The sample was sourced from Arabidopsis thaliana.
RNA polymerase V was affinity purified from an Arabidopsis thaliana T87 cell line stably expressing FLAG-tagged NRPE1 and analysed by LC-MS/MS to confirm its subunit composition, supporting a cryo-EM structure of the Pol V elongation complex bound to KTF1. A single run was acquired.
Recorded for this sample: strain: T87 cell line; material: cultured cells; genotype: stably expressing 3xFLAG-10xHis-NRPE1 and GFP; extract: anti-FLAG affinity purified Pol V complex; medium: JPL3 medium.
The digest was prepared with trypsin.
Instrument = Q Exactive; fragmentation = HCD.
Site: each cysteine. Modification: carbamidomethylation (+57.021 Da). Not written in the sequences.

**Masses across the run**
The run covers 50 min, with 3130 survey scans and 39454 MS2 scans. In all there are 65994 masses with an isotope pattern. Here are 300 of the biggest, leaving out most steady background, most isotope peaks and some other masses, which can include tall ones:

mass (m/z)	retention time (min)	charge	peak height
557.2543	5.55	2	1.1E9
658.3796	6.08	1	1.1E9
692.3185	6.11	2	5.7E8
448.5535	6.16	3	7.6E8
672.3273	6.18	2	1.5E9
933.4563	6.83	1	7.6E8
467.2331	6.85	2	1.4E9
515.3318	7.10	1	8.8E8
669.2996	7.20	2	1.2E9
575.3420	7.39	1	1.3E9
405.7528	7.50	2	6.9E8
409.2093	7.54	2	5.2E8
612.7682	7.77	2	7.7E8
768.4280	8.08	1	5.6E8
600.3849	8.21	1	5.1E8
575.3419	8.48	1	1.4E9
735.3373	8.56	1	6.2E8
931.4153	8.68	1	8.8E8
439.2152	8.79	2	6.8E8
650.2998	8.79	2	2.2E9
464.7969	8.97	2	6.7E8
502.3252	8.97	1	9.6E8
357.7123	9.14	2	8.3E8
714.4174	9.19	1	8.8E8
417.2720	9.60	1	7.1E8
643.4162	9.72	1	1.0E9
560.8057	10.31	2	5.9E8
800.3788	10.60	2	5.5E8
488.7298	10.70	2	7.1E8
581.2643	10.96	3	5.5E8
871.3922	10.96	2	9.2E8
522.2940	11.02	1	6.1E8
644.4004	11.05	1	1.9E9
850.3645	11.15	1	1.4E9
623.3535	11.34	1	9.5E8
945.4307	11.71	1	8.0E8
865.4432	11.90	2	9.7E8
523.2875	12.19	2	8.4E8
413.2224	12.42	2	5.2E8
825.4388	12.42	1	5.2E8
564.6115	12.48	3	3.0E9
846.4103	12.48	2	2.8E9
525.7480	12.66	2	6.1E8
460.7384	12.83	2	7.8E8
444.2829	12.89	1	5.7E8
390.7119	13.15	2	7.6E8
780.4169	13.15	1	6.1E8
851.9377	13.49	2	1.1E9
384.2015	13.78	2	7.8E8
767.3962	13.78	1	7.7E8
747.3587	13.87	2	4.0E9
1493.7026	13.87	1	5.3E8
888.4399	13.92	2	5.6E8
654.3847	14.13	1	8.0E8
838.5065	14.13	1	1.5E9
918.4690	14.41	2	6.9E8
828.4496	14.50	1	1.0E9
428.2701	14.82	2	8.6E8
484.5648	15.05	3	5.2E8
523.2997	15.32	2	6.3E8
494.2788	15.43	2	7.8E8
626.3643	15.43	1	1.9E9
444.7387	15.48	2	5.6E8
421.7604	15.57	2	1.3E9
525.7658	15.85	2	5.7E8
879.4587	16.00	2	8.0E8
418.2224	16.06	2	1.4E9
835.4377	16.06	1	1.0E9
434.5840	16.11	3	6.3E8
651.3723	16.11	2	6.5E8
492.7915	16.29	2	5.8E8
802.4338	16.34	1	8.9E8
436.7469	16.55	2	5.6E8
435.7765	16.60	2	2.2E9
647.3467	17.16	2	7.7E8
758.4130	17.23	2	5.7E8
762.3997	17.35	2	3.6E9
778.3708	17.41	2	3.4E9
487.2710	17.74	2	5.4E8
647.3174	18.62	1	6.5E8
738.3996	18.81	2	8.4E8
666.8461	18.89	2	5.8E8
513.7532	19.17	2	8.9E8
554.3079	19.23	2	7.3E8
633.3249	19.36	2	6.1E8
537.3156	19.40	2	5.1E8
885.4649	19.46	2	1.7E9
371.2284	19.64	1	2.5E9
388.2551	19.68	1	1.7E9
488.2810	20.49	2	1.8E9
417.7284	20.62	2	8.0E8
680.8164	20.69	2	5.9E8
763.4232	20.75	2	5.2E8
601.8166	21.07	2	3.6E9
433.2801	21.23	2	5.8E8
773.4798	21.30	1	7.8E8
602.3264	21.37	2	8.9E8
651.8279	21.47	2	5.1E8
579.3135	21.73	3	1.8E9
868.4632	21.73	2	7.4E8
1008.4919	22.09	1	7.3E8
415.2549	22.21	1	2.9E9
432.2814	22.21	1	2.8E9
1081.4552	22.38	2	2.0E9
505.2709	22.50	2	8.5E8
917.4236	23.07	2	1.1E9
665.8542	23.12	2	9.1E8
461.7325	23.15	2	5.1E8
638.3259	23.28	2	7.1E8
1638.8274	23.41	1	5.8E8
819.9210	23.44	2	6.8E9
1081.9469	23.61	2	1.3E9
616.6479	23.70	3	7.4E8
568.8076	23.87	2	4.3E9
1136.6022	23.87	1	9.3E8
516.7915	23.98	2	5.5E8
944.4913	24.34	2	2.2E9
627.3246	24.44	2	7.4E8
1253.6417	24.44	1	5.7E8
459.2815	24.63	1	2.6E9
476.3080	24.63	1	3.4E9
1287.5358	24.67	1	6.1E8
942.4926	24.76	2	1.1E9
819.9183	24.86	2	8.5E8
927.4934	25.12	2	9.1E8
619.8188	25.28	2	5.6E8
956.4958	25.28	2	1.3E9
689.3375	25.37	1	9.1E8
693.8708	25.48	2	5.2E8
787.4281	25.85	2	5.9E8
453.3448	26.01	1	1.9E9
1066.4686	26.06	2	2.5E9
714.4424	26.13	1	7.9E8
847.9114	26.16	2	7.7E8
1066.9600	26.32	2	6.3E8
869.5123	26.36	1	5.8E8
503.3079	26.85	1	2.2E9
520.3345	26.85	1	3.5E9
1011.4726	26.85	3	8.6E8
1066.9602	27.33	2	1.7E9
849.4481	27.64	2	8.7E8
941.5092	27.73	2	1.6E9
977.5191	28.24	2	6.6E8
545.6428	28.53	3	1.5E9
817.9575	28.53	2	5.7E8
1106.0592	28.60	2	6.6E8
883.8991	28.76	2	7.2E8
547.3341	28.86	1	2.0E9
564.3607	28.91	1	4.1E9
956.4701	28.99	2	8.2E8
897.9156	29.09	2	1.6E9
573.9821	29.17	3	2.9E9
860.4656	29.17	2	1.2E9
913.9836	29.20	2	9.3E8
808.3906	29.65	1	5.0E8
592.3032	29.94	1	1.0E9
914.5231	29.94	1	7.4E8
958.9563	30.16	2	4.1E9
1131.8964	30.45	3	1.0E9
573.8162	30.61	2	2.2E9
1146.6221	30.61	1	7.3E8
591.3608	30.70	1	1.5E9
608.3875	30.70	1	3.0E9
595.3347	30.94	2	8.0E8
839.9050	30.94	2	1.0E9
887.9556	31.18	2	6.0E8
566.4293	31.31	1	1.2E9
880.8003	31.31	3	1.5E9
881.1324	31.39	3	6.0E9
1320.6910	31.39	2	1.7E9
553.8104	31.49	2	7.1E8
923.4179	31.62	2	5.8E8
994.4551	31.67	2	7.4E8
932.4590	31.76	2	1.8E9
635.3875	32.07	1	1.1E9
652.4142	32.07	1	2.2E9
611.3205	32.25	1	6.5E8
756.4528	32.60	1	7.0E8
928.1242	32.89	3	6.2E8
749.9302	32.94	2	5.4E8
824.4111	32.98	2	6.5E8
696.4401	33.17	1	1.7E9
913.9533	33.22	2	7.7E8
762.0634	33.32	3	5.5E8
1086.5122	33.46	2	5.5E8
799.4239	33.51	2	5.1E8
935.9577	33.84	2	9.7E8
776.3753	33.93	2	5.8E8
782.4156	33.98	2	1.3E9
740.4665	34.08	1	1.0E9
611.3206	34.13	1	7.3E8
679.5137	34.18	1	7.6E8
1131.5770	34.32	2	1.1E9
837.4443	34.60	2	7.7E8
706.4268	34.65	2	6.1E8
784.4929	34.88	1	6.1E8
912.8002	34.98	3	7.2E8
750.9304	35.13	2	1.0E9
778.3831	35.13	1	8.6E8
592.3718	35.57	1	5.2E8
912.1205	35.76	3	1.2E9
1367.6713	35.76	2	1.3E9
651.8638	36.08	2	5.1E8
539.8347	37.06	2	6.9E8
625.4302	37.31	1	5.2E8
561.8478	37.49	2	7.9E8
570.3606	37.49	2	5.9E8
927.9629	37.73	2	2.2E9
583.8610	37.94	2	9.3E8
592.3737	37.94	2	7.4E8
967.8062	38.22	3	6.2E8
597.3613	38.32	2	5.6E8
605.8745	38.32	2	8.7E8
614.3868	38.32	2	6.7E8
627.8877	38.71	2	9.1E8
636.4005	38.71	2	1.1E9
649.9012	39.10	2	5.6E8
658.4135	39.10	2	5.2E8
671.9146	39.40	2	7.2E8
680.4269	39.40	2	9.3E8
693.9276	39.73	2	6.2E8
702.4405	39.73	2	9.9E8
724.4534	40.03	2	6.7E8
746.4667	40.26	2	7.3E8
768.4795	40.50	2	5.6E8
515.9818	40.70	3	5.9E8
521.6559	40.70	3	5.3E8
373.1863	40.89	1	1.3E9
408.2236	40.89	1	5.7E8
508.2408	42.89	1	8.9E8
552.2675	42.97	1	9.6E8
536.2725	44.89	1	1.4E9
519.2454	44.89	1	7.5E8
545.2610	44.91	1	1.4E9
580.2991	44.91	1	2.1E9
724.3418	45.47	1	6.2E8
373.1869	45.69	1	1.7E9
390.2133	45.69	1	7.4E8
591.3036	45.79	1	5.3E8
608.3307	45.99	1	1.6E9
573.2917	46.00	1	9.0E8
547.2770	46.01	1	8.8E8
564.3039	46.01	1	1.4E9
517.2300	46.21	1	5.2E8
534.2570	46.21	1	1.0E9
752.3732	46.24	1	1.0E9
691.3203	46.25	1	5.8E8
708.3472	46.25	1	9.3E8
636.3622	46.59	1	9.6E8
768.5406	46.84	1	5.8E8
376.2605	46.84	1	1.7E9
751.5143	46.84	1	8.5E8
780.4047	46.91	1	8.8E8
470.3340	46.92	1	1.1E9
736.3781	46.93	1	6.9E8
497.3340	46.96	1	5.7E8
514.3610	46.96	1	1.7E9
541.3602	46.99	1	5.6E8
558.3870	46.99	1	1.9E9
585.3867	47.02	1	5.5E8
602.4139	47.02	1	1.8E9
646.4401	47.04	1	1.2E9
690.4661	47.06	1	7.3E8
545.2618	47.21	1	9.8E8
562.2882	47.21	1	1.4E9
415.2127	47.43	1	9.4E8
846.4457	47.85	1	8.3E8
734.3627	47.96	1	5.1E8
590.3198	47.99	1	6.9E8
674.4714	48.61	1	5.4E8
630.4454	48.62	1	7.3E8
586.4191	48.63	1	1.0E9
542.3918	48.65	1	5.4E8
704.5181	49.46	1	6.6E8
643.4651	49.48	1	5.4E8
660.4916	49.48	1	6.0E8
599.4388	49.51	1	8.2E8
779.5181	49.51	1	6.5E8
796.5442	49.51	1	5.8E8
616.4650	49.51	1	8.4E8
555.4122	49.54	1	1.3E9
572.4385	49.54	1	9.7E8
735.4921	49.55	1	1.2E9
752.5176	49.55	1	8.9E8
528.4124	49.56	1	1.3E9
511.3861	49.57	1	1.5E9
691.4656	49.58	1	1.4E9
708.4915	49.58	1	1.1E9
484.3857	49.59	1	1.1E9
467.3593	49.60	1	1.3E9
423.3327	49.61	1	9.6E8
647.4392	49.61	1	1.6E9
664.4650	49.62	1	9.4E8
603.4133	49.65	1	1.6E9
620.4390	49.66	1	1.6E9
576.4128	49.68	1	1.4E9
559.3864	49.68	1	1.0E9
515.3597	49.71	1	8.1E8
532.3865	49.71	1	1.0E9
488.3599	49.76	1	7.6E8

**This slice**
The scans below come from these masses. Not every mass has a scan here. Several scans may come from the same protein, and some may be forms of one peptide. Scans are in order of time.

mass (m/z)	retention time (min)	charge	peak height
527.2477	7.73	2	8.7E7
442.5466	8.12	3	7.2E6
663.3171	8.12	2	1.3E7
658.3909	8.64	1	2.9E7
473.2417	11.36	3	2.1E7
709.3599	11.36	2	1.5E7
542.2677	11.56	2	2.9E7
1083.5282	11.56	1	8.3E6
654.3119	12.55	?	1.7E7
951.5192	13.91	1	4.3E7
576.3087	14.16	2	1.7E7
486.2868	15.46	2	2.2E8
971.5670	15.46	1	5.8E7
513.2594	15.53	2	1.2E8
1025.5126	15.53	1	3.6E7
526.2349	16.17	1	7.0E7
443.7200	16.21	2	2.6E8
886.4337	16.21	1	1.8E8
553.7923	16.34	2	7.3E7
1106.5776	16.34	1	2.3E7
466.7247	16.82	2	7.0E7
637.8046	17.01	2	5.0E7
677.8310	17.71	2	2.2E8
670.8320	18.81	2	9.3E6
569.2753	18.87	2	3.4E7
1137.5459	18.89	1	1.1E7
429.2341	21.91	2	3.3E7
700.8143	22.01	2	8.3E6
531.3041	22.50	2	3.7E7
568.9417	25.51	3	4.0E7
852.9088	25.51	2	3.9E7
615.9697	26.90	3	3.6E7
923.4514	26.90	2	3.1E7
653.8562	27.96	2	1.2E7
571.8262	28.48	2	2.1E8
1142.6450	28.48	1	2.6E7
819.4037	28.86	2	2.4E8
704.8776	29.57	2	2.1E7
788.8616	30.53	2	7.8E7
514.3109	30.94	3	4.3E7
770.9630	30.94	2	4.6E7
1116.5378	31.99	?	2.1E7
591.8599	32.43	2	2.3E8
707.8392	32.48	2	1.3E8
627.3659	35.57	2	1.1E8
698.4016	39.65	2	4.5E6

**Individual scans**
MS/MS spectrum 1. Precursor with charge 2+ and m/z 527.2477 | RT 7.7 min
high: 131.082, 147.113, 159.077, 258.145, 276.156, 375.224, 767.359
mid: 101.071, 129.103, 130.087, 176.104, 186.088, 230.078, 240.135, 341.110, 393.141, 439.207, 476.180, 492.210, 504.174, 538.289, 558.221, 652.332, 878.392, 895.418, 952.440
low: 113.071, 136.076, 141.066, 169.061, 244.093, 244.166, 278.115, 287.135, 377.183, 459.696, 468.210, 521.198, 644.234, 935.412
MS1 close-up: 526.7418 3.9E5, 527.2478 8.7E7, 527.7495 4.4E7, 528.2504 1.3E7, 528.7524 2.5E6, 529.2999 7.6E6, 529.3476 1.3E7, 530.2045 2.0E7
Ranked matches: {"TGQDNYVEK": 0.99}
Fragment ions:
101.071: Imm-Q
129.103: y1-H2O
130.087: y1-NH3
131.082: a2
136.076: Imm-Y
141.066: b2-H2O
147.113: y1
159.077: b2
186.088: int. GQ
230.078: int. DN
244.093: int. QD
258.145: y2-H2O
276.156: y2
278.115: int. NY
287.135: b3
375.224: y3
377.183: int. NYV
393.141: int. DNY
439.207: y7-H2O++
468.210: y8-NH3++
492.210: int. DNYV
521.198: int. QDNY
538.289: y4
652.332: y5
767.359: y6
878.392: y7-NH3
895.418: y7
935.412: y8-NH3
952.440: y8

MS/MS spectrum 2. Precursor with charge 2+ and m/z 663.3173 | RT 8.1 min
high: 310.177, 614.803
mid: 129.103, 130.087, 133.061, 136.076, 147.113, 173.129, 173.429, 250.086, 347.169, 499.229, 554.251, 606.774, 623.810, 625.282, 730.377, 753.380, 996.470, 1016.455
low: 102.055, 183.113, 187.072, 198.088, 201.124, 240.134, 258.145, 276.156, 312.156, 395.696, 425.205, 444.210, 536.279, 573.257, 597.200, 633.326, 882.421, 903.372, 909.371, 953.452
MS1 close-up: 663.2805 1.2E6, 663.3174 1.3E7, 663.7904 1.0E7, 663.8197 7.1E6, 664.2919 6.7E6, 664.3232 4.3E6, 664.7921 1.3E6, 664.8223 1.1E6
Ranked matches: {"LSENEKAEDYK": 0.99}
Fragment ions:
102.055: Imm-E
129.103: y1-H2O
130.087: y1-NH3
136.076: Imm-Y
147.113: y1
173.129: a2
183.113: b2-H2O
201.124: b2
240.134: int. EK-H2O
258.145: int. EK
310.177: y2
312.156: b3-H2O
425.205: y3
444.210: b4
554.251: y4
573.257: b5
606.774: y10++
625.282: y5
753.380: y6
882.421: y7
996.470: y8
1016.455: b9

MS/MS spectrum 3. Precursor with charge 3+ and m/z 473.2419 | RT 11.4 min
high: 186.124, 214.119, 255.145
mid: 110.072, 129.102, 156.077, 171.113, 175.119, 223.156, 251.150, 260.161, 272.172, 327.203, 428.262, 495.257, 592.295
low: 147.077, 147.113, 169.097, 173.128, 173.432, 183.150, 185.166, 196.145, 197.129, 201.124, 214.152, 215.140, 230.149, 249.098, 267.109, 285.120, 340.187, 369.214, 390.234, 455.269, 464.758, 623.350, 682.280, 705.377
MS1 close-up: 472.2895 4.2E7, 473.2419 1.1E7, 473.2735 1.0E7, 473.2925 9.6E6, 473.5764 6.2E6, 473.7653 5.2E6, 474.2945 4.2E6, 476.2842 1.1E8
Ranked matches: {"HLSGDGDLKPIEH": 0.99}
Fragment ions:
110.072: Imm-H
156.077: y1
223.156: a2
251.150: b2
267.109: y2-H2O
285.120: y2
495.257: y4
623.350: y5
682.280: b7

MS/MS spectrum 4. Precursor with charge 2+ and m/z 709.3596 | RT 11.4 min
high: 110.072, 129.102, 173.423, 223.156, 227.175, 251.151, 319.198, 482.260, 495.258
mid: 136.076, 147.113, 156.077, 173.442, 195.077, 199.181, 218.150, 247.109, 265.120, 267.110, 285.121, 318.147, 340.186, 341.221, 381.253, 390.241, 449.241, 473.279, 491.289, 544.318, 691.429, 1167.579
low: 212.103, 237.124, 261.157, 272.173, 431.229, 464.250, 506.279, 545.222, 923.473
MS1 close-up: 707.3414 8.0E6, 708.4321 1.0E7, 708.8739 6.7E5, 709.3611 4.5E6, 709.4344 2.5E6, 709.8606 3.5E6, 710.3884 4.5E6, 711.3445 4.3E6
The same neutral mass as scan 3, at another charge and at about the same time. Shared peaks include scan 3's b2, y1, y2 and y4.
Ranked matches: {"HLSGDGDLKPIEH": 0.65}
Fragment ions:
110.072: Imm-H
156.077: y1
223.156: a2
251.151: b2
267.110: y2-H2O
285.121: y2
340.186: int. PIE
495.258: y4
923.473: b9
1167.579: y11

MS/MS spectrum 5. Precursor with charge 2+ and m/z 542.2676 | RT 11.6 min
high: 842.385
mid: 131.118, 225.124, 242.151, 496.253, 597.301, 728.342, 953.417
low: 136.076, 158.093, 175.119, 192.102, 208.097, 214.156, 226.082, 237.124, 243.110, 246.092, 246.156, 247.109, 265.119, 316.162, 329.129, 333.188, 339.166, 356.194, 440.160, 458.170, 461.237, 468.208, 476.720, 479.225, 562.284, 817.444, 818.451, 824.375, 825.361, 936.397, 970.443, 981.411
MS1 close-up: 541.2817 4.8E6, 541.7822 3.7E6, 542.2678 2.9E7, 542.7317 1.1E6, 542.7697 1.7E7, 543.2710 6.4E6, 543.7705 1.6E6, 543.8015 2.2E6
Ranked matches: {"LQNMTYSAR": 0.99}
Fragment ions:
136.076: Imm-Y
158.093: y1-NH3
175.119: y1
214.156: a2
225.124: b2-NH3
237.124: int. TY-CO
242.151: b2
243.110: int. QN
246.092: int. NM
246.156: y2
247.109: int. TY-H2O
265.119: int. TY
316.162: y3-NH3
333.188: y3
339.166: b3-NH3
356.194: b3
476.720: y8-H2O++
479.225: y4-NH3
496.253: y4
597.301: y5
728.342: y6
824.375: y7-H2O
825.361: y7-NH3
842.385: y7
953.417: y8-NH3
970.443: y8

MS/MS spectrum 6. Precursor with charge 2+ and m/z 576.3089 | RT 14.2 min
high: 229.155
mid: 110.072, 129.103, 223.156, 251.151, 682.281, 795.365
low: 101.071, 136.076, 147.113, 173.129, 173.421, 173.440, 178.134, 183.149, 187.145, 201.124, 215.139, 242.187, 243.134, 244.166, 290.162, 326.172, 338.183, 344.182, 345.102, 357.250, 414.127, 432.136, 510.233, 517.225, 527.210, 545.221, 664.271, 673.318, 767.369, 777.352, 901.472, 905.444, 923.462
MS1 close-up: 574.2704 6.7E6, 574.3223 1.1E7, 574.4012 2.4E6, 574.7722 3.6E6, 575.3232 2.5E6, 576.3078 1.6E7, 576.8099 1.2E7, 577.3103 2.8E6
Compared with scan 3, the neutral mass is about 266.10 Da lighter. Shared peaks include that scan's b2 and b7. Shifted by that mass: that scan's y4 to 229.155 (y2 here), y5 to 357.250 (y3 here).
Ranked matches: {"HLSGDGDLKPI": 0.99}
Fragment ions:
110.072: Imm-H
173.129: int. LS-CO
201.124: int. LS
223.156: a2
229.155: y2
242.187: int. LK
251.151: b2
338.183: b3
345.102: int. GDGD
357.250: y3
510.233: b5
664.271: b7-H2O
682.281: b7
767.369: a8
777.352: b8-H2O
795.365: b8
901.472: y9
905.444: b9-H2O
923.462: b9

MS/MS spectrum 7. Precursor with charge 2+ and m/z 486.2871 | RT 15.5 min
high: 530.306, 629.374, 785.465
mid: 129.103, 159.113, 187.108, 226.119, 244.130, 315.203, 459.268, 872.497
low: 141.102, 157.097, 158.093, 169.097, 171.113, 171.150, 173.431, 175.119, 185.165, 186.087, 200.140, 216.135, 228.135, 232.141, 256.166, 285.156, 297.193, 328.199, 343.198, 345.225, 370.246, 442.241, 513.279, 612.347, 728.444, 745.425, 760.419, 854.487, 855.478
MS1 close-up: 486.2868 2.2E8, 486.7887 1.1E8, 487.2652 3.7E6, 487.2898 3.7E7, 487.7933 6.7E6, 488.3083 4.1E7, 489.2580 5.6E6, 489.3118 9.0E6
Ranked matches: {"VSGVVANLGR": 0.99}
Fragment ions:
129.103: int. GV-CO
157.097: int. GV
158.093: y1-NH3
159.113: a2
169.097: b2-H2O
171.113: int. VA
175.119: y1
186.087: int. AN
187.108: b2
200.140: int. NL-CO
216.135: a3
226.119: b3-H2O
228.135: int. NL
232.141: y2
244.130: b3
256.166: int. GVV
285.156: int. VAN
315.203: a4
328.199: y3-NH3
343.198: b4
345.225: y3
442.241: y4-NH3
459.268: y4
513.279: y5-NH3
530.306: y5
612.347: y6-NH3
629.374: y6
728.444: y7
785.465: y8
854.487: y9-H2O
855.478: y9-NH3
872.497: y9

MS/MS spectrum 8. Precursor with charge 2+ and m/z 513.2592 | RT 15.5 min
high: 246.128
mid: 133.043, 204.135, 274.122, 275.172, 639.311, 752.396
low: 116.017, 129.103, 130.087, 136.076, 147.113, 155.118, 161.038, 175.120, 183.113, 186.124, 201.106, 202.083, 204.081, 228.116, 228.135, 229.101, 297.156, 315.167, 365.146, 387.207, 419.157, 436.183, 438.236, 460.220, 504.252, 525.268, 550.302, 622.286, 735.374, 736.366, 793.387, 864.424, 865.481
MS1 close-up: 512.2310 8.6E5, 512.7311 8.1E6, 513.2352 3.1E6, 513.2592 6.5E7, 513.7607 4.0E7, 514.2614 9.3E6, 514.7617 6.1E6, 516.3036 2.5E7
Ranked matches: {"CLLNSYAGK": 0.99}
Fragment ions:
129.103: y1-H2O
130.087: y1-NH3
133.043: a1
136.076: Imm-Y
147.113: y1
186.124: y2-H2O
202.083: int. NS
204.135: y2
228.135: int. LN
246.128: a2
274.122: b2
275.172: y3
297.156: int. LNS-H2O
315.167: int. LNS
365.146: int. NSY
387.207: b3
436.183: int. NSYA
438.236: y4
504.252: prec-H2O++
525.268: y5
622.286: y6-NH3
639.311: y6
735.374: y7-NH3
752.396: y7
865.481: y8

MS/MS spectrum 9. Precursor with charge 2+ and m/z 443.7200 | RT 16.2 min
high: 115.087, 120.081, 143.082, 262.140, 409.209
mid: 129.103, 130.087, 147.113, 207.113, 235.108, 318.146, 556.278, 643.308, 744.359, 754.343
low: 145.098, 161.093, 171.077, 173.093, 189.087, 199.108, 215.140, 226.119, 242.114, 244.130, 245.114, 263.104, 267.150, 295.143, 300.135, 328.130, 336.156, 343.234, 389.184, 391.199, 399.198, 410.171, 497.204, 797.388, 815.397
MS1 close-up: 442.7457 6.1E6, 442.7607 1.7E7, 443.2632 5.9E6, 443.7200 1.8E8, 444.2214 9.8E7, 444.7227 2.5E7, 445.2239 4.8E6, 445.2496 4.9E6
Ranked matches: {"AATSFFDK": 0.99}
Fragment ions:
115.087: a2
120.081: Imm-F
129.103: y1-H2O
130.087: y1-NH3
143.082: b2
145.098: int. AT-CO
147.113: y1
161.093: int. TS-CO
171.077: int. TS-H2O
173.093: int. AT
189.087: int. TS
207.113: int. SF-CO
226.119: b3-H2O
235.108: int. SF
244.130: b3
245.114: y2-NH3
262.140: y2
263.104: int. FD
267.150: int. FF-CO
295.143: int. FF
318.146: int. TSF-H2O
336.156: int. TSF
391.199: y3-H2O
399.198: y7-H2O++
409.209: y3
410.171: int. FFD
497.204: int. SFFD
556.278: y4
643.308: y5
744.359: y6
797.388: y7-H2O
815.397: y7

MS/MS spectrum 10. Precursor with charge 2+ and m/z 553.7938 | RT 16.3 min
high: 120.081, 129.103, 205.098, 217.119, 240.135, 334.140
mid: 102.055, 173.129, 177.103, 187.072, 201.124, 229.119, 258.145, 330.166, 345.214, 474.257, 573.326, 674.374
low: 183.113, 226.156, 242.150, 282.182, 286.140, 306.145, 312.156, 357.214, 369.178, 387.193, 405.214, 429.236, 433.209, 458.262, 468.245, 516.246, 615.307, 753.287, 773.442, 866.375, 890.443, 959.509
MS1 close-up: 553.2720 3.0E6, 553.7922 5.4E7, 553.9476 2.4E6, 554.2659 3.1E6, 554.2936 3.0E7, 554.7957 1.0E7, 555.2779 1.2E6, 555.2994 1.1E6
Ranked matches: {"FGEVTVEKPT": 0.99}
Fragment ions:
102.055: y1-H2O
120.081: Imm-F
173.129: int. VT-CO
177.103: a2
183.113: int. VT-H2O
187.072: int. GE
201.124: int. VT
205.098: b2
217.119: y2
226.156: int. KP
229.119: int. EV
240.135: int. EK-H2O
258.145: int. EK
286.140: int. GEV
306.145: a3
312.156: int. EVT-H2O
330.166: int. EVT
334.140: b3
345.214: y3
357.214: int. VEK
405.214: a4
429.236: int. EVTV
433.209: b4
458.262: int. TVEK
474.257: y4
516.246: b5-H2O
573.326: y5
674.374: y6
773.442: y7
959.509: y9

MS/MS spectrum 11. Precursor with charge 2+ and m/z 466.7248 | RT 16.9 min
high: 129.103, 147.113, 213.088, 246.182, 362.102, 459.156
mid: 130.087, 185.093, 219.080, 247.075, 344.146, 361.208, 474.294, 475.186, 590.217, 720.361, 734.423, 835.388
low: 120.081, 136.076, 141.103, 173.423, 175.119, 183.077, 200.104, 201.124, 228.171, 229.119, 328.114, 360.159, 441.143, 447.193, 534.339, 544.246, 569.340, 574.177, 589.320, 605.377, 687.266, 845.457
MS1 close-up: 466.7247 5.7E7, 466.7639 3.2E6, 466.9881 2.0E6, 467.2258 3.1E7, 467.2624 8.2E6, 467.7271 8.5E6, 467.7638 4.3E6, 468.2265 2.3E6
Ranked matches: {"PDMDIDVK": 0.99}
Fragment ions:
129.103: y1-H2O
130.087: y1-NH3
147.113: y1
185.093: a2
201.124: int. DI-CO
213.088: b2
219.080: int. DM-CO
228.171: y2-H2O
229.119: int. DI
246.182: y2
247.075: int. DM
344.146: int. DID
360.159: int. MDI
361.208: y3
362.102: int. DMD
441.143: b4-H2O
459.156: b4
474.294: y4
475.186: int. DMDI
589.320: y5
687.266: b6
720.361: y6
835.388: y7

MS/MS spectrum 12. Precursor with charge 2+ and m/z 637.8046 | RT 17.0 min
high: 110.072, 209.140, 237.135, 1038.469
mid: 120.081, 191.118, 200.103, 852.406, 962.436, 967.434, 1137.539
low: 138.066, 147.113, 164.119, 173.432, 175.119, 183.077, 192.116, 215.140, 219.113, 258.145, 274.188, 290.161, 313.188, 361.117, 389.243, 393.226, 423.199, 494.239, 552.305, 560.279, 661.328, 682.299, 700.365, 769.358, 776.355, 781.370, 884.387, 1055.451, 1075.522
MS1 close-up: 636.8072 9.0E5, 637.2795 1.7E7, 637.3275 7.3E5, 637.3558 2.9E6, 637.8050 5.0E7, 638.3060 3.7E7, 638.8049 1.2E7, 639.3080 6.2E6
Ranked matches: {"HVADAVCEAFR": 0.99}
Fragment ions:
110.072: Imm-H
120.081: Imm-F
175.119: y1
191.118: int. AF-CO
209.140: a2
219.113: int. AF
237.135: b2
290.161: b3-H2O
361.117: int. CEA
393.226: y3
423.199: b4
494.239: b5
682.299: y5
781.370: y6
852.406: y7
967.434: y8
1038.469: y9
1137.539: y10

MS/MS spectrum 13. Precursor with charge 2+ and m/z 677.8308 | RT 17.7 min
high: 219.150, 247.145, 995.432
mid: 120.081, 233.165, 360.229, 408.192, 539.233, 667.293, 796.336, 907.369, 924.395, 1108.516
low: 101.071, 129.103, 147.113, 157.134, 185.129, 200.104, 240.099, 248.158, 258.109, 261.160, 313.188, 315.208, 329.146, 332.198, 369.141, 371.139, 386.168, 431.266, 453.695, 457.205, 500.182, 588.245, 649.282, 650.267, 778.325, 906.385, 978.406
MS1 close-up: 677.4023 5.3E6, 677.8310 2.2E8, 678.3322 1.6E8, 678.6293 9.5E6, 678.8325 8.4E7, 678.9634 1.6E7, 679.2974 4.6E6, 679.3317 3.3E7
Ranked matches: {"VFIAQEQMCTK": 0.99}
Fragment ions:
101.071: Imm-Q
120.081: Imm-F
129.103: y1-H2O
147.113: y1
157.134: int. IA-CO
185.129: int. IA
200.104: int. AQ
219.150: a2
233.165: int. FI-CO
240.099: int. QE-H2O
247.145: b2
248.158: y2
258.109: int. QE
261.160: int. FI
313.188: int. IAQ
329.146: int. AQE
332.198: int. FIA
360.229: b3
386.168: int. QEQ
408.192: y3
431.266: b4
453.695: y7-H2O++
457.205: int. AQEQ
539.233: y4
649.282: y5-H2O
650.267: y5-NH3
667.293: y5
778.325: y6-H2O
796.336: y6
906.385: y7-H2O
907.369: y7-NH3
924.395: y7
978.406: y8-NH3
995.432: y8
1108.516: y9

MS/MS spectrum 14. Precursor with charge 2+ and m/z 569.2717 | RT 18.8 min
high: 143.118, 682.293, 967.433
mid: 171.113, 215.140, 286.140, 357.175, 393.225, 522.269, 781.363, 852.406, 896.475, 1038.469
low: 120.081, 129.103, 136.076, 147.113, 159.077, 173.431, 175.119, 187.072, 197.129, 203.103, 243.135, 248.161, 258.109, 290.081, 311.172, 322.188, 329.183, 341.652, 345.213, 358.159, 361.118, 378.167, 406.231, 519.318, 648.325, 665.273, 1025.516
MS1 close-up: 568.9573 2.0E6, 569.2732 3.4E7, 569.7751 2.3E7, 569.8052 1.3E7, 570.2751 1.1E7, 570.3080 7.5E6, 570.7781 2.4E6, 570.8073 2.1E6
Compared with scan 12, this peptide measures about 137.07 Da lighter. Shared peaks include scan 12's y1, y3, y5, y6, y7, y8 and y9. Moved by the same mass: that scan's b4 to 286.140 (b3 here), b5 to 357.175 (b4 here).
Ranked matches: {"VADAVCEAFR": 0.99}
Fragment ions:
120.081: Imm-F
143.118: a2
159.077: int. AD-CO
171.113: b2
175.119: y1
187.072: int. AD
258.109: int. ADA
286.140: b3
290.081: int. CE
322.188: y2
329.183: a4
341.652: y5++
357.175: b4
361.118: int. CEA
393.225: y3
522.269: y4
665.273: y5-NH3
682.293: y5
781.363: y6
852.406: y7
967.433: y8
1038.469: y9

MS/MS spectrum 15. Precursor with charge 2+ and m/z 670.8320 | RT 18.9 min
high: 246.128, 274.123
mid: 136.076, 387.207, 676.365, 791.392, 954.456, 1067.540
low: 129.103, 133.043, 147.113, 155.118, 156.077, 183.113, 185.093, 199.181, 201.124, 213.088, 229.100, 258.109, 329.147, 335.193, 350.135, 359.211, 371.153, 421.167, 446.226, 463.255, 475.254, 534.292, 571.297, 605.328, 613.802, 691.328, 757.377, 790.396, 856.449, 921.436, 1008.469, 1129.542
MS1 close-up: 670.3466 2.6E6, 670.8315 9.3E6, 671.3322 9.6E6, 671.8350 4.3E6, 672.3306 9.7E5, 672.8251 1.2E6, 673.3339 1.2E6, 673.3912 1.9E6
Ranked matches: {"CLIYDAAAQSTK": 0.99}
Fragment ions:
129.103: y1-H2O
133.043: a1
136.076: Imm-Y
147.113: y1
246.128: a2
258.109: int. DAA
274.123: b2
329.147: int. DAAA
335.193: y3
350.135: int. YDA
359.211: a3
387.207: b3
446.226: y4-NH3
463.255: y4
534.292: y5
605.328: y6
676.365: y7
791.392: y8
954.456: y9
1067.540: y10
Likely also present: IGYSMVTDAEQK/2 at m/z 671.33, with y4 475.254, y6 691.328, y7 790.396, y8 921.436, y9 1008.469

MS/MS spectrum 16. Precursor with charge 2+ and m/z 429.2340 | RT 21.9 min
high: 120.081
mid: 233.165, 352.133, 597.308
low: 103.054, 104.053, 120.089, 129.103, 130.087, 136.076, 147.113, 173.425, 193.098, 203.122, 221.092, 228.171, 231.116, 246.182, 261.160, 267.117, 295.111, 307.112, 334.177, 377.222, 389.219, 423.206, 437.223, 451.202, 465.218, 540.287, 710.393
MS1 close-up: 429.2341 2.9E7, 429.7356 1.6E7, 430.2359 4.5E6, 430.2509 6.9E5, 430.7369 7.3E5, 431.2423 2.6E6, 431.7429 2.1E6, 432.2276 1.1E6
Ranked matches: {"FLGYMVK": 0.99}
Fragment ions:
104.053: Imm-M
120.081: Imm-F
129.103: y1-H2O
130.087: y1-NH3
136.076: Imm-Y
147.113: y1
193.098: int. GY-CO
203.122: int. MV-CO
221.092: int. GY
228.171: y2-H2O
231.116: int. MV
233.165: a2
246.182: y2
261.160: b2
267.117: int. YM-CO
295.111: int. YM
334.177: int. LGY
352.133: int. GYM
377.222: y3
451.202: int. GYMV
465.218: int. LGYM
540.287: y4
597.308: y5
710.393: y6

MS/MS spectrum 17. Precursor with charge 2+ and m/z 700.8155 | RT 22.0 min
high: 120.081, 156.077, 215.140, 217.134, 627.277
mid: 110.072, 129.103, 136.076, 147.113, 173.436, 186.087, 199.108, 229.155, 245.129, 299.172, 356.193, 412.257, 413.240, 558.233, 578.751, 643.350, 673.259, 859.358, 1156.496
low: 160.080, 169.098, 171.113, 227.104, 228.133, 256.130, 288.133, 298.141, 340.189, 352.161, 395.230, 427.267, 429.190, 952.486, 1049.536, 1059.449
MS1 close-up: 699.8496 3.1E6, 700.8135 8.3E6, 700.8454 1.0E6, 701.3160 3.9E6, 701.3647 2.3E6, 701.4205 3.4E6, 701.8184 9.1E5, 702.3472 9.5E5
Ranked matches: {"FPPAESVDECLH": 0.99}
Fragment ions:
110.072: Imm-H
120.081: Imm-F
156.077: y1
169.098: int. PA
217.134: a2
245.129: b2
298.141: int. PAE
429.190: y3
558.233: y4
578.751: y10++
627.277: y11++
673.259: y5
859.358: y7
1059.449: y9
1156.496: y10

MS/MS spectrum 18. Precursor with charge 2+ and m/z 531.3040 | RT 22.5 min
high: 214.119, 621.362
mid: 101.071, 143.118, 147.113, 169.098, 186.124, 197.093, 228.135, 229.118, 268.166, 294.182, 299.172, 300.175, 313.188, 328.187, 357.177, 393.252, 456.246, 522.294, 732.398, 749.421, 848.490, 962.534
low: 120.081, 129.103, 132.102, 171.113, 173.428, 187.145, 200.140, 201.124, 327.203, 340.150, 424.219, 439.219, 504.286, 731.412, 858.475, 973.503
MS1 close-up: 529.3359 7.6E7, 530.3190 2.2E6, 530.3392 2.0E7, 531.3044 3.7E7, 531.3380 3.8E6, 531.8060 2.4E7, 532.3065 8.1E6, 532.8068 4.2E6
Ranked matches: {"VNVQVEVFK": 0.99}
Fragment ions:
101.071: Imm-Q
120.081: Imm-F
129.103: y1-H2O
147.113: y1
186.124: a2
197.093: b2-NH3
200.140: int. VQ-CO
201.124: int. VE-CO
214.119: b2
228.135: int. VQ
229.118: int. VE
294.182: y2
313.188: b3
327.203: int. VQV
328.187: int. VEV
357.177: int. QVE
393.252: y3
424.219: b4-NH3
456.246: int. VQVE
504.286: y4-H2O
522.294: y4
621.362: y5
731.412: y6-H2O
732.398: y6-NH3
749.421: y6
848.490: y7
962.534: y8

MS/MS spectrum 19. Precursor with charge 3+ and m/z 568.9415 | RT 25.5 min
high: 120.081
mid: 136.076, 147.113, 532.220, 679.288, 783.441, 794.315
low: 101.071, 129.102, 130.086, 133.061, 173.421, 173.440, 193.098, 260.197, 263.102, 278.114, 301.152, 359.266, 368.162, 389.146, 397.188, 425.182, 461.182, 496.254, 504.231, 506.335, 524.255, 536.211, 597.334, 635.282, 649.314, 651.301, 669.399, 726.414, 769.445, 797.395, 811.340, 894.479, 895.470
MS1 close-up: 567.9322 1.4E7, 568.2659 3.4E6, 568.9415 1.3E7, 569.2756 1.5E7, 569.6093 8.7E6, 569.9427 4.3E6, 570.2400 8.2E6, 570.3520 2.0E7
Ranked matches: {"KGDCAFDQGGYFVIK": 0.99}
Fragment ions:
101.071: Imm-Q
120.081: Imm-F
129.102: y1-H2O
130.086: y1-NH3
136.076: Imm-Y
147.113: y1
260.197: y2
263.102: int. FD
278.114: int. GGY
301.152: b3
359.266: y3
368.162: int. GYF
389.146: b7-NH3++
425.182: int. GGYF
461.182: b4
506.335: y4
532.220: b5
669.399: y5
679.288: b6
726.414: y6
783.441: y7
794.315: b7
894.479: y8-NH3

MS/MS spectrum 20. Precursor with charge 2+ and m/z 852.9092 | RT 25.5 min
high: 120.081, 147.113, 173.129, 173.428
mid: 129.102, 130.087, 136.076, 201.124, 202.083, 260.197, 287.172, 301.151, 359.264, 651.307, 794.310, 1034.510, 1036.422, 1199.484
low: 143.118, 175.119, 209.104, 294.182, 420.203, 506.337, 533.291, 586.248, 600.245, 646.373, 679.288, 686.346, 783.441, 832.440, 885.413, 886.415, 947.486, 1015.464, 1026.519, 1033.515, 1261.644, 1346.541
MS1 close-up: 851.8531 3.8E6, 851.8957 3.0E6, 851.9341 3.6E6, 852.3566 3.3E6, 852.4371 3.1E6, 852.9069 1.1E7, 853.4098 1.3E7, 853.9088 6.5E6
Same neutral mass as scan 19, in a different charge state and at about the same time. Recurring here: scan 19's b3, b6, b7, y1, y2, y3, y4 and y7.
Ranked matches: {"KGDCAFDQGGYFVIK": 0.99}
Fragment ions:
120.081: Imm-F
129.102: y1-H2O
130.087: y1-NH3
136.076: Imm-Y
147.113: y1
260.197: y2
301.151: b3
359.264: y3
506.337: y4
600.245: b11++
679.288: b6
783.441: y7
794.310: b7
1026.519: y9
1036.422: b10
1199.484: b11
1346.541: b12

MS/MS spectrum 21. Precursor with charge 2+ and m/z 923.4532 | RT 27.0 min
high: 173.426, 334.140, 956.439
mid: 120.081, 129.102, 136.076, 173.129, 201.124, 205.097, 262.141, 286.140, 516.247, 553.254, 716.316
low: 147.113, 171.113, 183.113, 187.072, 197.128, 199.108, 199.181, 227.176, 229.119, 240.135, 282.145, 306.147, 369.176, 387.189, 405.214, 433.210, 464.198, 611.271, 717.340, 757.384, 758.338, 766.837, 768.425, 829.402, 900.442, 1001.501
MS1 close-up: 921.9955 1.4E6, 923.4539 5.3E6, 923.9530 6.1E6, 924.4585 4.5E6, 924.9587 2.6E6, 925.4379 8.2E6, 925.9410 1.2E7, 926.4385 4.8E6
Compared with scan 10, the neutral mass is about 739.32 Da heavier. Shared peaks include that scan's b2, b3 and b4. Shifted by that mass: that scan's y2 to 956.439 (y8 here).
Ranked matches: {"FGEVTVEKPTFFSDDK": 0.99}
Fragment ions:
120.081: Imm-F
129.102: y1-H2O
147.113: y1
171.113: int. PT-CO
173.129: int. VT-CO
183.113: int. VT-H2O
187.072: int. GE
199.108: int. PT
201.124: int. VT
205.097: b2
229.119: int. EV
262.141: y2
286.140: int. GEV
306.147: a3
334.140: b3
387.189: int. GEVT
405.214: a4
433.210: b4
464.198: y4
516.247: b5-H2O
611.271: y5
758.338: y6
956.439: y8

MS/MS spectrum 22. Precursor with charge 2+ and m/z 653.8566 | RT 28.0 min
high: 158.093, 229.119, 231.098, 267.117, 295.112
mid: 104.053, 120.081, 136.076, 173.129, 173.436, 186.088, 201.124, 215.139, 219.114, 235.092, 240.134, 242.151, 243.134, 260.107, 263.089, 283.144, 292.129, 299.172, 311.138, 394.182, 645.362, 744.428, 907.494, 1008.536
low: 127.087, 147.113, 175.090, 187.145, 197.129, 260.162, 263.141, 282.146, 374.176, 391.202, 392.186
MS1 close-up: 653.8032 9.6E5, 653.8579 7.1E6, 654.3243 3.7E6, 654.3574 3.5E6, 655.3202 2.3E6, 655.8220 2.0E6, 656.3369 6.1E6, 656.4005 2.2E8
Ranked matches: {"NALTYVEQQIK": 0.99}
Fragment ions:
136.076: Imm-Y
147.113: y1
158.093: a2
186.088: b2
282.146: b3-NH3
299.172: b3
392.186: int. YVE
645.362: y5
744.428: y6
907.494: y7
1008.536: y8

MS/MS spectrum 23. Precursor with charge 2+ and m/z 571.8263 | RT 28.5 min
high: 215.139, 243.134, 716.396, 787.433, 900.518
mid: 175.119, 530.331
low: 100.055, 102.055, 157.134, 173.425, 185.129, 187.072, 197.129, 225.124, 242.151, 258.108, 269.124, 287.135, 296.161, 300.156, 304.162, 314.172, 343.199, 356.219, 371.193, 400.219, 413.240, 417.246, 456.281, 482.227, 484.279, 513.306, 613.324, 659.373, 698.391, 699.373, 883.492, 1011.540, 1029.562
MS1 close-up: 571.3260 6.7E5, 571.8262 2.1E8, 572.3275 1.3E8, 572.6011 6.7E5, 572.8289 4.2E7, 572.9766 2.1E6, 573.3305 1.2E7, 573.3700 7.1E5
Ranked matches: {"IELAGELLER": 0.99}
Fragment ions:
102.055: Imm-E
157.134: int. LA-CO
175.119: y1
185.129: int. LA
187.072: int. GE
215.139: a2
225.124: b2-H2O
242.151: int. LAG
243.134: b2
258.108: int. AGE
287.135: y2-NH3
296.161: int. ELA-H2O
300.156: int. GEL
304.162: y2
314.172: int. ELA
356.219: b3
371.193: int. ELAG
400.219: y3-NH3
413.240: int. GELL
417.246: y3
456.281: a5
484.279: b5
513.306: y4-NH3
530.331: y4
613.324: b6
659.373: y5
698.391: y6-H2O
699.373: y6-NH3
716.396: y6
787.433: y7
883.492: y8-NH3
900.518: y8
1011.540: y9-H2O
1029.562: y9

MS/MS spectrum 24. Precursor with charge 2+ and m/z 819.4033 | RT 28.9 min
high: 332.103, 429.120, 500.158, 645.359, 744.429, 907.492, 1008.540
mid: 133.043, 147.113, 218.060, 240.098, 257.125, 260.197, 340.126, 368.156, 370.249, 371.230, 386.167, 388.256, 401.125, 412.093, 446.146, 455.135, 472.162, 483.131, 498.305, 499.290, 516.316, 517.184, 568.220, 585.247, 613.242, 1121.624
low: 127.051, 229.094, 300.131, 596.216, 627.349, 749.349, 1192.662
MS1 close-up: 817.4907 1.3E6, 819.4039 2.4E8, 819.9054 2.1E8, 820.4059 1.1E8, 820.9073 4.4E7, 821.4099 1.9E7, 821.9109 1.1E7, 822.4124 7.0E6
Compared with scan 22, this peptide measures about 331.09 Da heavier. Recurring here: scan 22's y1, y5, y6, y7 and y8. Shifted by that mass: that scan's b2 to 517.184 (b5 here).
Ranked matches: {"CGNNALTYVEQQIK": 0.99}
Fragment ions:
133.043: a1
147.113: y1
218.060: b2
229.094: int. NN
257.125: int. QQ
260.197: y2
300.131: int. NNA
332.103: b3
368.156: int. EQQ-H2O
370.249: y3-H2O
371.230: y3-NH3
386.167: int. EQQ
388.256: y3
429.120: b4-NH3
446.146: b4
498.305: y4-H2O
499.290: y4-NH3
500.158: b5-NH3
516.316: y4
517.184: b5
613.242: b6-NH3
627.349: y5-H2O
645.359: y5
744.429: y6
907.492: y7
1008.540: y8
1121.624: y9
1192.662: y10

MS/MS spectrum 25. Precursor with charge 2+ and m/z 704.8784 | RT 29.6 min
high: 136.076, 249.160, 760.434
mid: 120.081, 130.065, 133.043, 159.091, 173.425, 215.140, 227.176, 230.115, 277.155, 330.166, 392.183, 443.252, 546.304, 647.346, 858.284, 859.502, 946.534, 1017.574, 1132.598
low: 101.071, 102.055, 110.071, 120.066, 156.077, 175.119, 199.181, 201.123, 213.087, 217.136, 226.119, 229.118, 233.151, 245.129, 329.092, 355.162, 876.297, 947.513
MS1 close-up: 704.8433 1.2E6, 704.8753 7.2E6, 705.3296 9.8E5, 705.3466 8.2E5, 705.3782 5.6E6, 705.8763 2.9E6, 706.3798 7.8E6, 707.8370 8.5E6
Ranked matches: {"YLDASVITNGLSR": 0.99}
Fragment ions:
136.076: Imm-Y
175.119: y1
201.123: int. LS
215.140: int. IT
229.118: int. LD
249.160: a2
277.155: b2
392.183: b3
546.304: y5
647.346: y6
760.434: y7
859.502: y8
946.534: y9
1017.574: y10
1132.598: y11

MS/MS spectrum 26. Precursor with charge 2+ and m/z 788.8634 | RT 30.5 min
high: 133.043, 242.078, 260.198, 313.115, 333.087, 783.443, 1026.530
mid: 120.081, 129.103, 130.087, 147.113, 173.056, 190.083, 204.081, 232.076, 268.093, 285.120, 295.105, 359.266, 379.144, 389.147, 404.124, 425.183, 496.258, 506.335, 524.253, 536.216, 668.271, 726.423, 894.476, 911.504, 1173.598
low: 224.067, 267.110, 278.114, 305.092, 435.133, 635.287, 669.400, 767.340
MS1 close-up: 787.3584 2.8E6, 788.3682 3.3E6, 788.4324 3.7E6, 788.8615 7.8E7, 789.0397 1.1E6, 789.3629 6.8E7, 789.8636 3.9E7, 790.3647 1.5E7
Compared with scan 19, this peptide measures about 128.09 Da lighter. Shared peaks include that scan's y1, y2, y3, y4, y5, y6 and y7. Moved by the same mass: scan 19's b3 to 173.056 (b2 here), b4 to 333.087 (b3 here), b5 to 404.124 (b4 here).
Ranked matches: {"GDCAFDQGGYFVIK": 0.99}
Fragment ions:
120.081: Imm-F
129.103: y1-H2O
130.087: y1-NH3
133.043: Imm-C(cam)
147.113: y1
173.056: b2
204.081: int. CA-CO
232.076: int. CA
260.198: y2
278.114: int. GGY
305.092: a3
333.087: b3
359.266: y3
379.144: int. CAF
404.124: b4
425.183: int. GGYF
506.335: y4
669.400: y5
726.423: y6
783.443: y7
894.476: y8-NH3
911.504: y8
1026.530: y9
1173.598: y10

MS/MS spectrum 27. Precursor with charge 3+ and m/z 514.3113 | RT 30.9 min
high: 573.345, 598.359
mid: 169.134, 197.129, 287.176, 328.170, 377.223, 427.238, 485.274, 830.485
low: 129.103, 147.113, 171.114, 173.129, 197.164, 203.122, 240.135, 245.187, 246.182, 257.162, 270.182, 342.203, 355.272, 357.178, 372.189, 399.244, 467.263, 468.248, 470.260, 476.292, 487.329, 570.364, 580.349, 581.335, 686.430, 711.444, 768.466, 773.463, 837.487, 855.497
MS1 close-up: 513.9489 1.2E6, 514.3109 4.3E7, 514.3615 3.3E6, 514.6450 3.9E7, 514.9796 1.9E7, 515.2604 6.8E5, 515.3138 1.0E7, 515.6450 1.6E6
Ranked matches: {"KQDILIGSIPVMVK": 0.99}
Fragment ions:
129.103: y1-H2O
147.113: y1
169.134: int. PV-CO
171.114: int. IG
197.129: int. PV
240.135: b2-NH3
246.182: y2
257.162: b2
287.176: y5++
328.170: int. PVM
342.203: int. DIL
357.178: int. QDI
372.189: b3
377.223: y3
427.238: int. PVMV
467.263: b4-H2O
468.248: b4-NH3
470.260: int. QDIL
476.292: y4
485.274: b4
570.364: a5
573.345: y5
580.349: b5-H2O
581.335: b5-NH3
598.359: b5
686.430: y6
711.444: b6
768.466: b7
773.463: y7
830.485: y8
837.487: b8-H2O
855.497: b8

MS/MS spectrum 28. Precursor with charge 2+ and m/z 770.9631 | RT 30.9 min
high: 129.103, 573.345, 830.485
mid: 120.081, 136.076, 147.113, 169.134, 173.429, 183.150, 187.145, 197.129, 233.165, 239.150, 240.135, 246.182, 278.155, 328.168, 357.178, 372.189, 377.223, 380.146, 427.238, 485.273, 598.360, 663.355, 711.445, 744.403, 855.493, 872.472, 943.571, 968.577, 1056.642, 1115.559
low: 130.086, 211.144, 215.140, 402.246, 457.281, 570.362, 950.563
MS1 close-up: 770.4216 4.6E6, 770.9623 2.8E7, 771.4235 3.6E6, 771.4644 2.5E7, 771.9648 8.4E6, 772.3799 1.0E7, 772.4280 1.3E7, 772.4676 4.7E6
Same neutral mass as scan 27, at another charge and at about the same time. Recurring here: scan 27's b5, b6, b8, y1, y2, y3, y5 and y8.
Ranked matches: {"KQDILIGSIPVMVK": 0.99}
Fragment ions:
129.103: y1-H2O
130.086: y1-NH3
147.113: y1
169.134: int. PV-CO
183.150: int. IP-CO
197.129: int. PV
211.144: int. IP
239.150: b2-H2O
240.135: b2-NH3
246.182: y2
328.168: int. PVM
357.178: int. QDI
372.189: b3
377.223: y3
427.238: int. PVMV
457.281: a4
485.273: b4
570.362: a5
573.345: y5
598.360: b5
711.445: b6
830.485: y8
855.493: b8
943.571: y9
950.563: b9-H2O
968.577: b9
1056.642: y10

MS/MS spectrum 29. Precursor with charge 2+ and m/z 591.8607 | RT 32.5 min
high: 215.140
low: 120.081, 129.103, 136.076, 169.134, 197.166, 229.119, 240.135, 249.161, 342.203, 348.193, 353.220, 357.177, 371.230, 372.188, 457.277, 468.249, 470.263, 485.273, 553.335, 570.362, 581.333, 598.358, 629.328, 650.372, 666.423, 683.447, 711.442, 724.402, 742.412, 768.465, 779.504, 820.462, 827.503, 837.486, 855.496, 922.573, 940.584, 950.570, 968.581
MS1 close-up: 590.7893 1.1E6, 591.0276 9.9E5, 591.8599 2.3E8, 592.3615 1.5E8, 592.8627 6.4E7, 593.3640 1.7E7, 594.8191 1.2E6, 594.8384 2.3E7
Relative to scan 28, this peptide measures about 358.20 Da lighter. The peaks in common include scan 28's b3, b4, b5, b6, b8 and b9. Shifted by that mass: that scan's y5 to 215.140 (y2 here).
Ranked matches: {"KQDILIGSIPV": 0.99}
Fragment ions:
215.140: y2
229.119: int. DI
240.135: b2-NH3
342.203: int. DIL
357.177: int. QDI
371.230: int. LIGS
372.188: b3
457.277: a4
468.249: b4-NH3
470.263: int. QDIL
485.273: b4
570.362: a5
581.333: b5-NH3
598.358: b5
683.447: a6
711.442: b6
768.465: b7
827.503: a8
837.486: b8-H2O
855.496: b8
940.584: a9
950.570: b9-H2O
968.581: b9

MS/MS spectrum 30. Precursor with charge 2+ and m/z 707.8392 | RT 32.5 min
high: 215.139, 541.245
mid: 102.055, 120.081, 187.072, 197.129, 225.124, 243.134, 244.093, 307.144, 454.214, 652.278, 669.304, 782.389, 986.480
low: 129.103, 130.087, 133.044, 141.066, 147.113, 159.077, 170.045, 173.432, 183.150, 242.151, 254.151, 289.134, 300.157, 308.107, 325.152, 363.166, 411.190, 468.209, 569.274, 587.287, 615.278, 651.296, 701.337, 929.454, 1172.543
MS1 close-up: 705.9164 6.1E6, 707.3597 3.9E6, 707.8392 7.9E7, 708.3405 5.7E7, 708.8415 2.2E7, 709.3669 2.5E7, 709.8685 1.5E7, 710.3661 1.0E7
Ranked matches: {"ELGEGFLQSFCK": 0.99}
Fragment ions:
102.055: a1
120.081: Imm-F
129.103: y1-H2O
130.087: y1-NH3
133.044: Imm-C(cam)
147.113: y1
159.077: int. GE-CO
187.072: int. GE
215.139: a2
225.124: b2-H2O
242.151: int. LQ
243.134: b2
244.093: int. GEG
289.134: y2-H2O
300.157: b3
307.144: y2
308.107: int. FC
363.166: int. QSF
411.190: b4-H2O
454.214: y3
468.209: b5-H2O
541.245: y4
615.278: b6-H2O
651.296: y5-H2O
652.278: y5-NH3
669.304: y5
782.389: y6
929.454: y7
986.480: y8
1172.543: y10

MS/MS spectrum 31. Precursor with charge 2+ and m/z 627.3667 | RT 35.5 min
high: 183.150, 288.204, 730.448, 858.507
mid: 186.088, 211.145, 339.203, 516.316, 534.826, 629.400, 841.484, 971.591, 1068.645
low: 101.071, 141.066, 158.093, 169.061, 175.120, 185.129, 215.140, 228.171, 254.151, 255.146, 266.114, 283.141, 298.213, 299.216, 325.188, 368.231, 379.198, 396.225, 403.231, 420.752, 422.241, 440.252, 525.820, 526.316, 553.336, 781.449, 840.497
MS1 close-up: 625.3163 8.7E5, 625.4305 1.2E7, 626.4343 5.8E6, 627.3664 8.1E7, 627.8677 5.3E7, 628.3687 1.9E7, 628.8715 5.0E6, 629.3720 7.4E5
Ranked matches: {"ANPLQTLIDLR": 0.99}
Fragment ions:
101.071: Imm-Q
158.093: a2
169.061: b2-NH3
175.120: y1
183.150: int. PL-CO
186.088: b2
211.145: int. PL
215.140: int. TL
255.146: a3
266.114: b3-NH3
283.141: b3
288.204: y2
325.188: int. NPL
339.203: int. PLQ
368.231: a4
379.198: b4-NH3
396.225: b4
403.231: y3
420.752: y7-H2O++
440.252: int. PLQT
516.316: y4
525.820: y9-H2O++
526.316: y9-NH3++
534.826: y9++
553.336: int. PLQTL
629.400: y5
730.448: y6
840.497: y7-H2O
841.484: y7-NH3
858.507: y7
971.591: y8
1068.645: y9

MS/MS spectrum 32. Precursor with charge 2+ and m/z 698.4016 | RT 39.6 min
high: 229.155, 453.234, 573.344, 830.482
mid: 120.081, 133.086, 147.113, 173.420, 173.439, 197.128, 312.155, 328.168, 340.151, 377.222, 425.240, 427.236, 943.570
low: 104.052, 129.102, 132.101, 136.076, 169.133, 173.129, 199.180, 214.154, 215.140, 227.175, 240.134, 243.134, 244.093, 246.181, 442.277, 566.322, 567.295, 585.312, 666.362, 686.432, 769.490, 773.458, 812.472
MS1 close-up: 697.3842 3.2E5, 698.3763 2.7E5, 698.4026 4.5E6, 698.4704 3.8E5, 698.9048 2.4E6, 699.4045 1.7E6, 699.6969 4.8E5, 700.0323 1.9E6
Against scan 28, this peptide measures about 145.12 Da lighter. The peaks in common include that scan's y1, y2, y3, y5, y8 and y9. Moved by the same mass: scan 28's b4 to 340.151 (b3 here), b5 to 453.234 (b4 here), b6 to 566.322 (b5 here).
Ranked matches: {"[Gln->pyro-Glu]-QDILIGSIPVMVK": 0.99}
Fragment ions:
104.052: Imm-M
129.102: y1-H2O
147.113: y1
169.133: int. PV-CO
197.128: int. PV
199.180: int. IL-CO
227.175: int. IL
229.155: y2-NH3
246.181: y2
312.155: a3
328.168: int. PVM
340.151: b3
377.222: y3
425.240: a4
427.236: int. PVMV
453.234: b4
566.322: b5
573.344: y5
686.432: y6
773.458: y7
812.472: y8-H2O
830.482: y8
943.570: y9

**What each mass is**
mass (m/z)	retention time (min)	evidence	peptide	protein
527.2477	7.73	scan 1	TGQDNYVEK	NRPD2
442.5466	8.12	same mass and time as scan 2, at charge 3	LSENEKAEDYK	NRPD2 (or a close relative)
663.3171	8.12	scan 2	LSENEKAEDYK	NRPD2 (or a close relative)
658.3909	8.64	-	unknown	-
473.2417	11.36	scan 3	HLSGDGDLKPIEH	NRPD2
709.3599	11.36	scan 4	HLSGDGDLKPIEH (uncertain)	NRPD2, if the peptide is right
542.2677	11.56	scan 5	LQNMTYSAR	NRPD2
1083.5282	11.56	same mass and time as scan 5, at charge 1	LQNMTYSAR	NRPD2
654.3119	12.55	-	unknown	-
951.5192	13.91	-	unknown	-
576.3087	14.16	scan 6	HLSGDGDLKPI	NRPD2
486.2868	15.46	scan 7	VSGVVANLGR	NRPD2 (or a close relative)
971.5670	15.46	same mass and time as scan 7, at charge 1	VSGVVANLGR	NRPD2 (or a close relative)
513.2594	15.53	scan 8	CLLNSYAGK	NRPD2
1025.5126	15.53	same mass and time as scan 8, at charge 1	CLLNSYAGK	NRPD2
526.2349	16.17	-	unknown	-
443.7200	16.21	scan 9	AATSFFDK	NRPD2
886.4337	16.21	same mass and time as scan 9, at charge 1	AATSFFDK	NRPD2
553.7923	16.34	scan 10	FGEVTVEKPT	NRPD2
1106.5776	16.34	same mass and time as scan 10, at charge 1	FGEVTVEKPT	NRPD2
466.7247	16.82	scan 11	PDMDIDVK	NRPD2
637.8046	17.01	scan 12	HVADAVCEAFR	NRPD2
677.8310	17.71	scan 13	VFIAQEQMCTK	NRPD2 (or a close relative)
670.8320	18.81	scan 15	CLIYDAAAQSTK	Small ribosomal subunit protein bS20c (A0A7G2ELT2)
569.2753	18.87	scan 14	VADAVCEAFR	NRPD2
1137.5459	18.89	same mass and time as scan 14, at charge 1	VADAVCEAFR	NRPD2
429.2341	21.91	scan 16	FLGYMVK	NRPD2 (or a close relative)
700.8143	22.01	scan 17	FPPAESVDECLH	NRPD2
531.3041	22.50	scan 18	VNVQVEVFK	NRPD2
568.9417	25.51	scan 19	KGDCAFDQGGYFVIK	NRPD2
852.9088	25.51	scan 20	KGDCAFDQGGYFVIK	NRPD2
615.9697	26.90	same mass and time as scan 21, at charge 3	FGEVTVEKPTFFSDDK	NRPD2
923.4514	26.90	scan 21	FGEVTVEKPTFFSDDK	NRPD2
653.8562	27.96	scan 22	NALTYVEQQIK	NRPD2
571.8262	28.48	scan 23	IELAGELLER	NRPD2 (or a close relative)
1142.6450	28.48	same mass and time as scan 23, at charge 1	IELAGELLER	NRPD2 (or a close relative)
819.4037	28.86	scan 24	CGNNALTYVEQQIK	NRPD2
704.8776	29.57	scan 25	YLDASVITNGLSR	NRPD2
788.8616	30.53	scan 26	GDCAFDQGGYFVIK	NRPD2
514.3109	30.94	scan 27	KQDILIGSIPVMVK	NRPD2 (or a close relative)
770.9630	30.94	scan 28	KQDILIGSIPVMVK	NRPD2 (or a close relative)
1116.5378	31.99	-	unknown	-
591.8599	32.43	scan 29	KQDILIGSIPV	NRPD2 (or a close relative)
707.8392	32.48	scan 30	ELGEGFLQSFCK	NRPD2
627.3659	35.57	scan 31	ANPLQTLIDLR	NRPD2 (or a close relative)
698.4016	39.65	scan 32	[Gln->pyro-Glu]-QDILIGSIPVMVK	NRPD2 (or a close relative)

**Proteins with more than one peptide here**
- Scans 1, 2, 3, 5, 6, 7, 8, 9, 10, 11, 12, 13, 14, 16, 17, 18, 19, 20, 21, 22, 23, 24, 25, 26, 27, 28, 29, 30, 31 and 32: 28 peptides of DNA-directed RNA polymerases IV and V subunit 2 (NRPD2, Q9LK40). These scans cover residues 2-9, 25-36, 38-45, 97-112, 123-131, 134-142, 153-161, 168-181, 197-211, 216-226, 252-262, 316-340, 344-355, 371-386, 400-409, 429-454 and 471-491 of its 1172 residues. 9 of the peptides could also come from a close relative. Scan 4 may belong here too.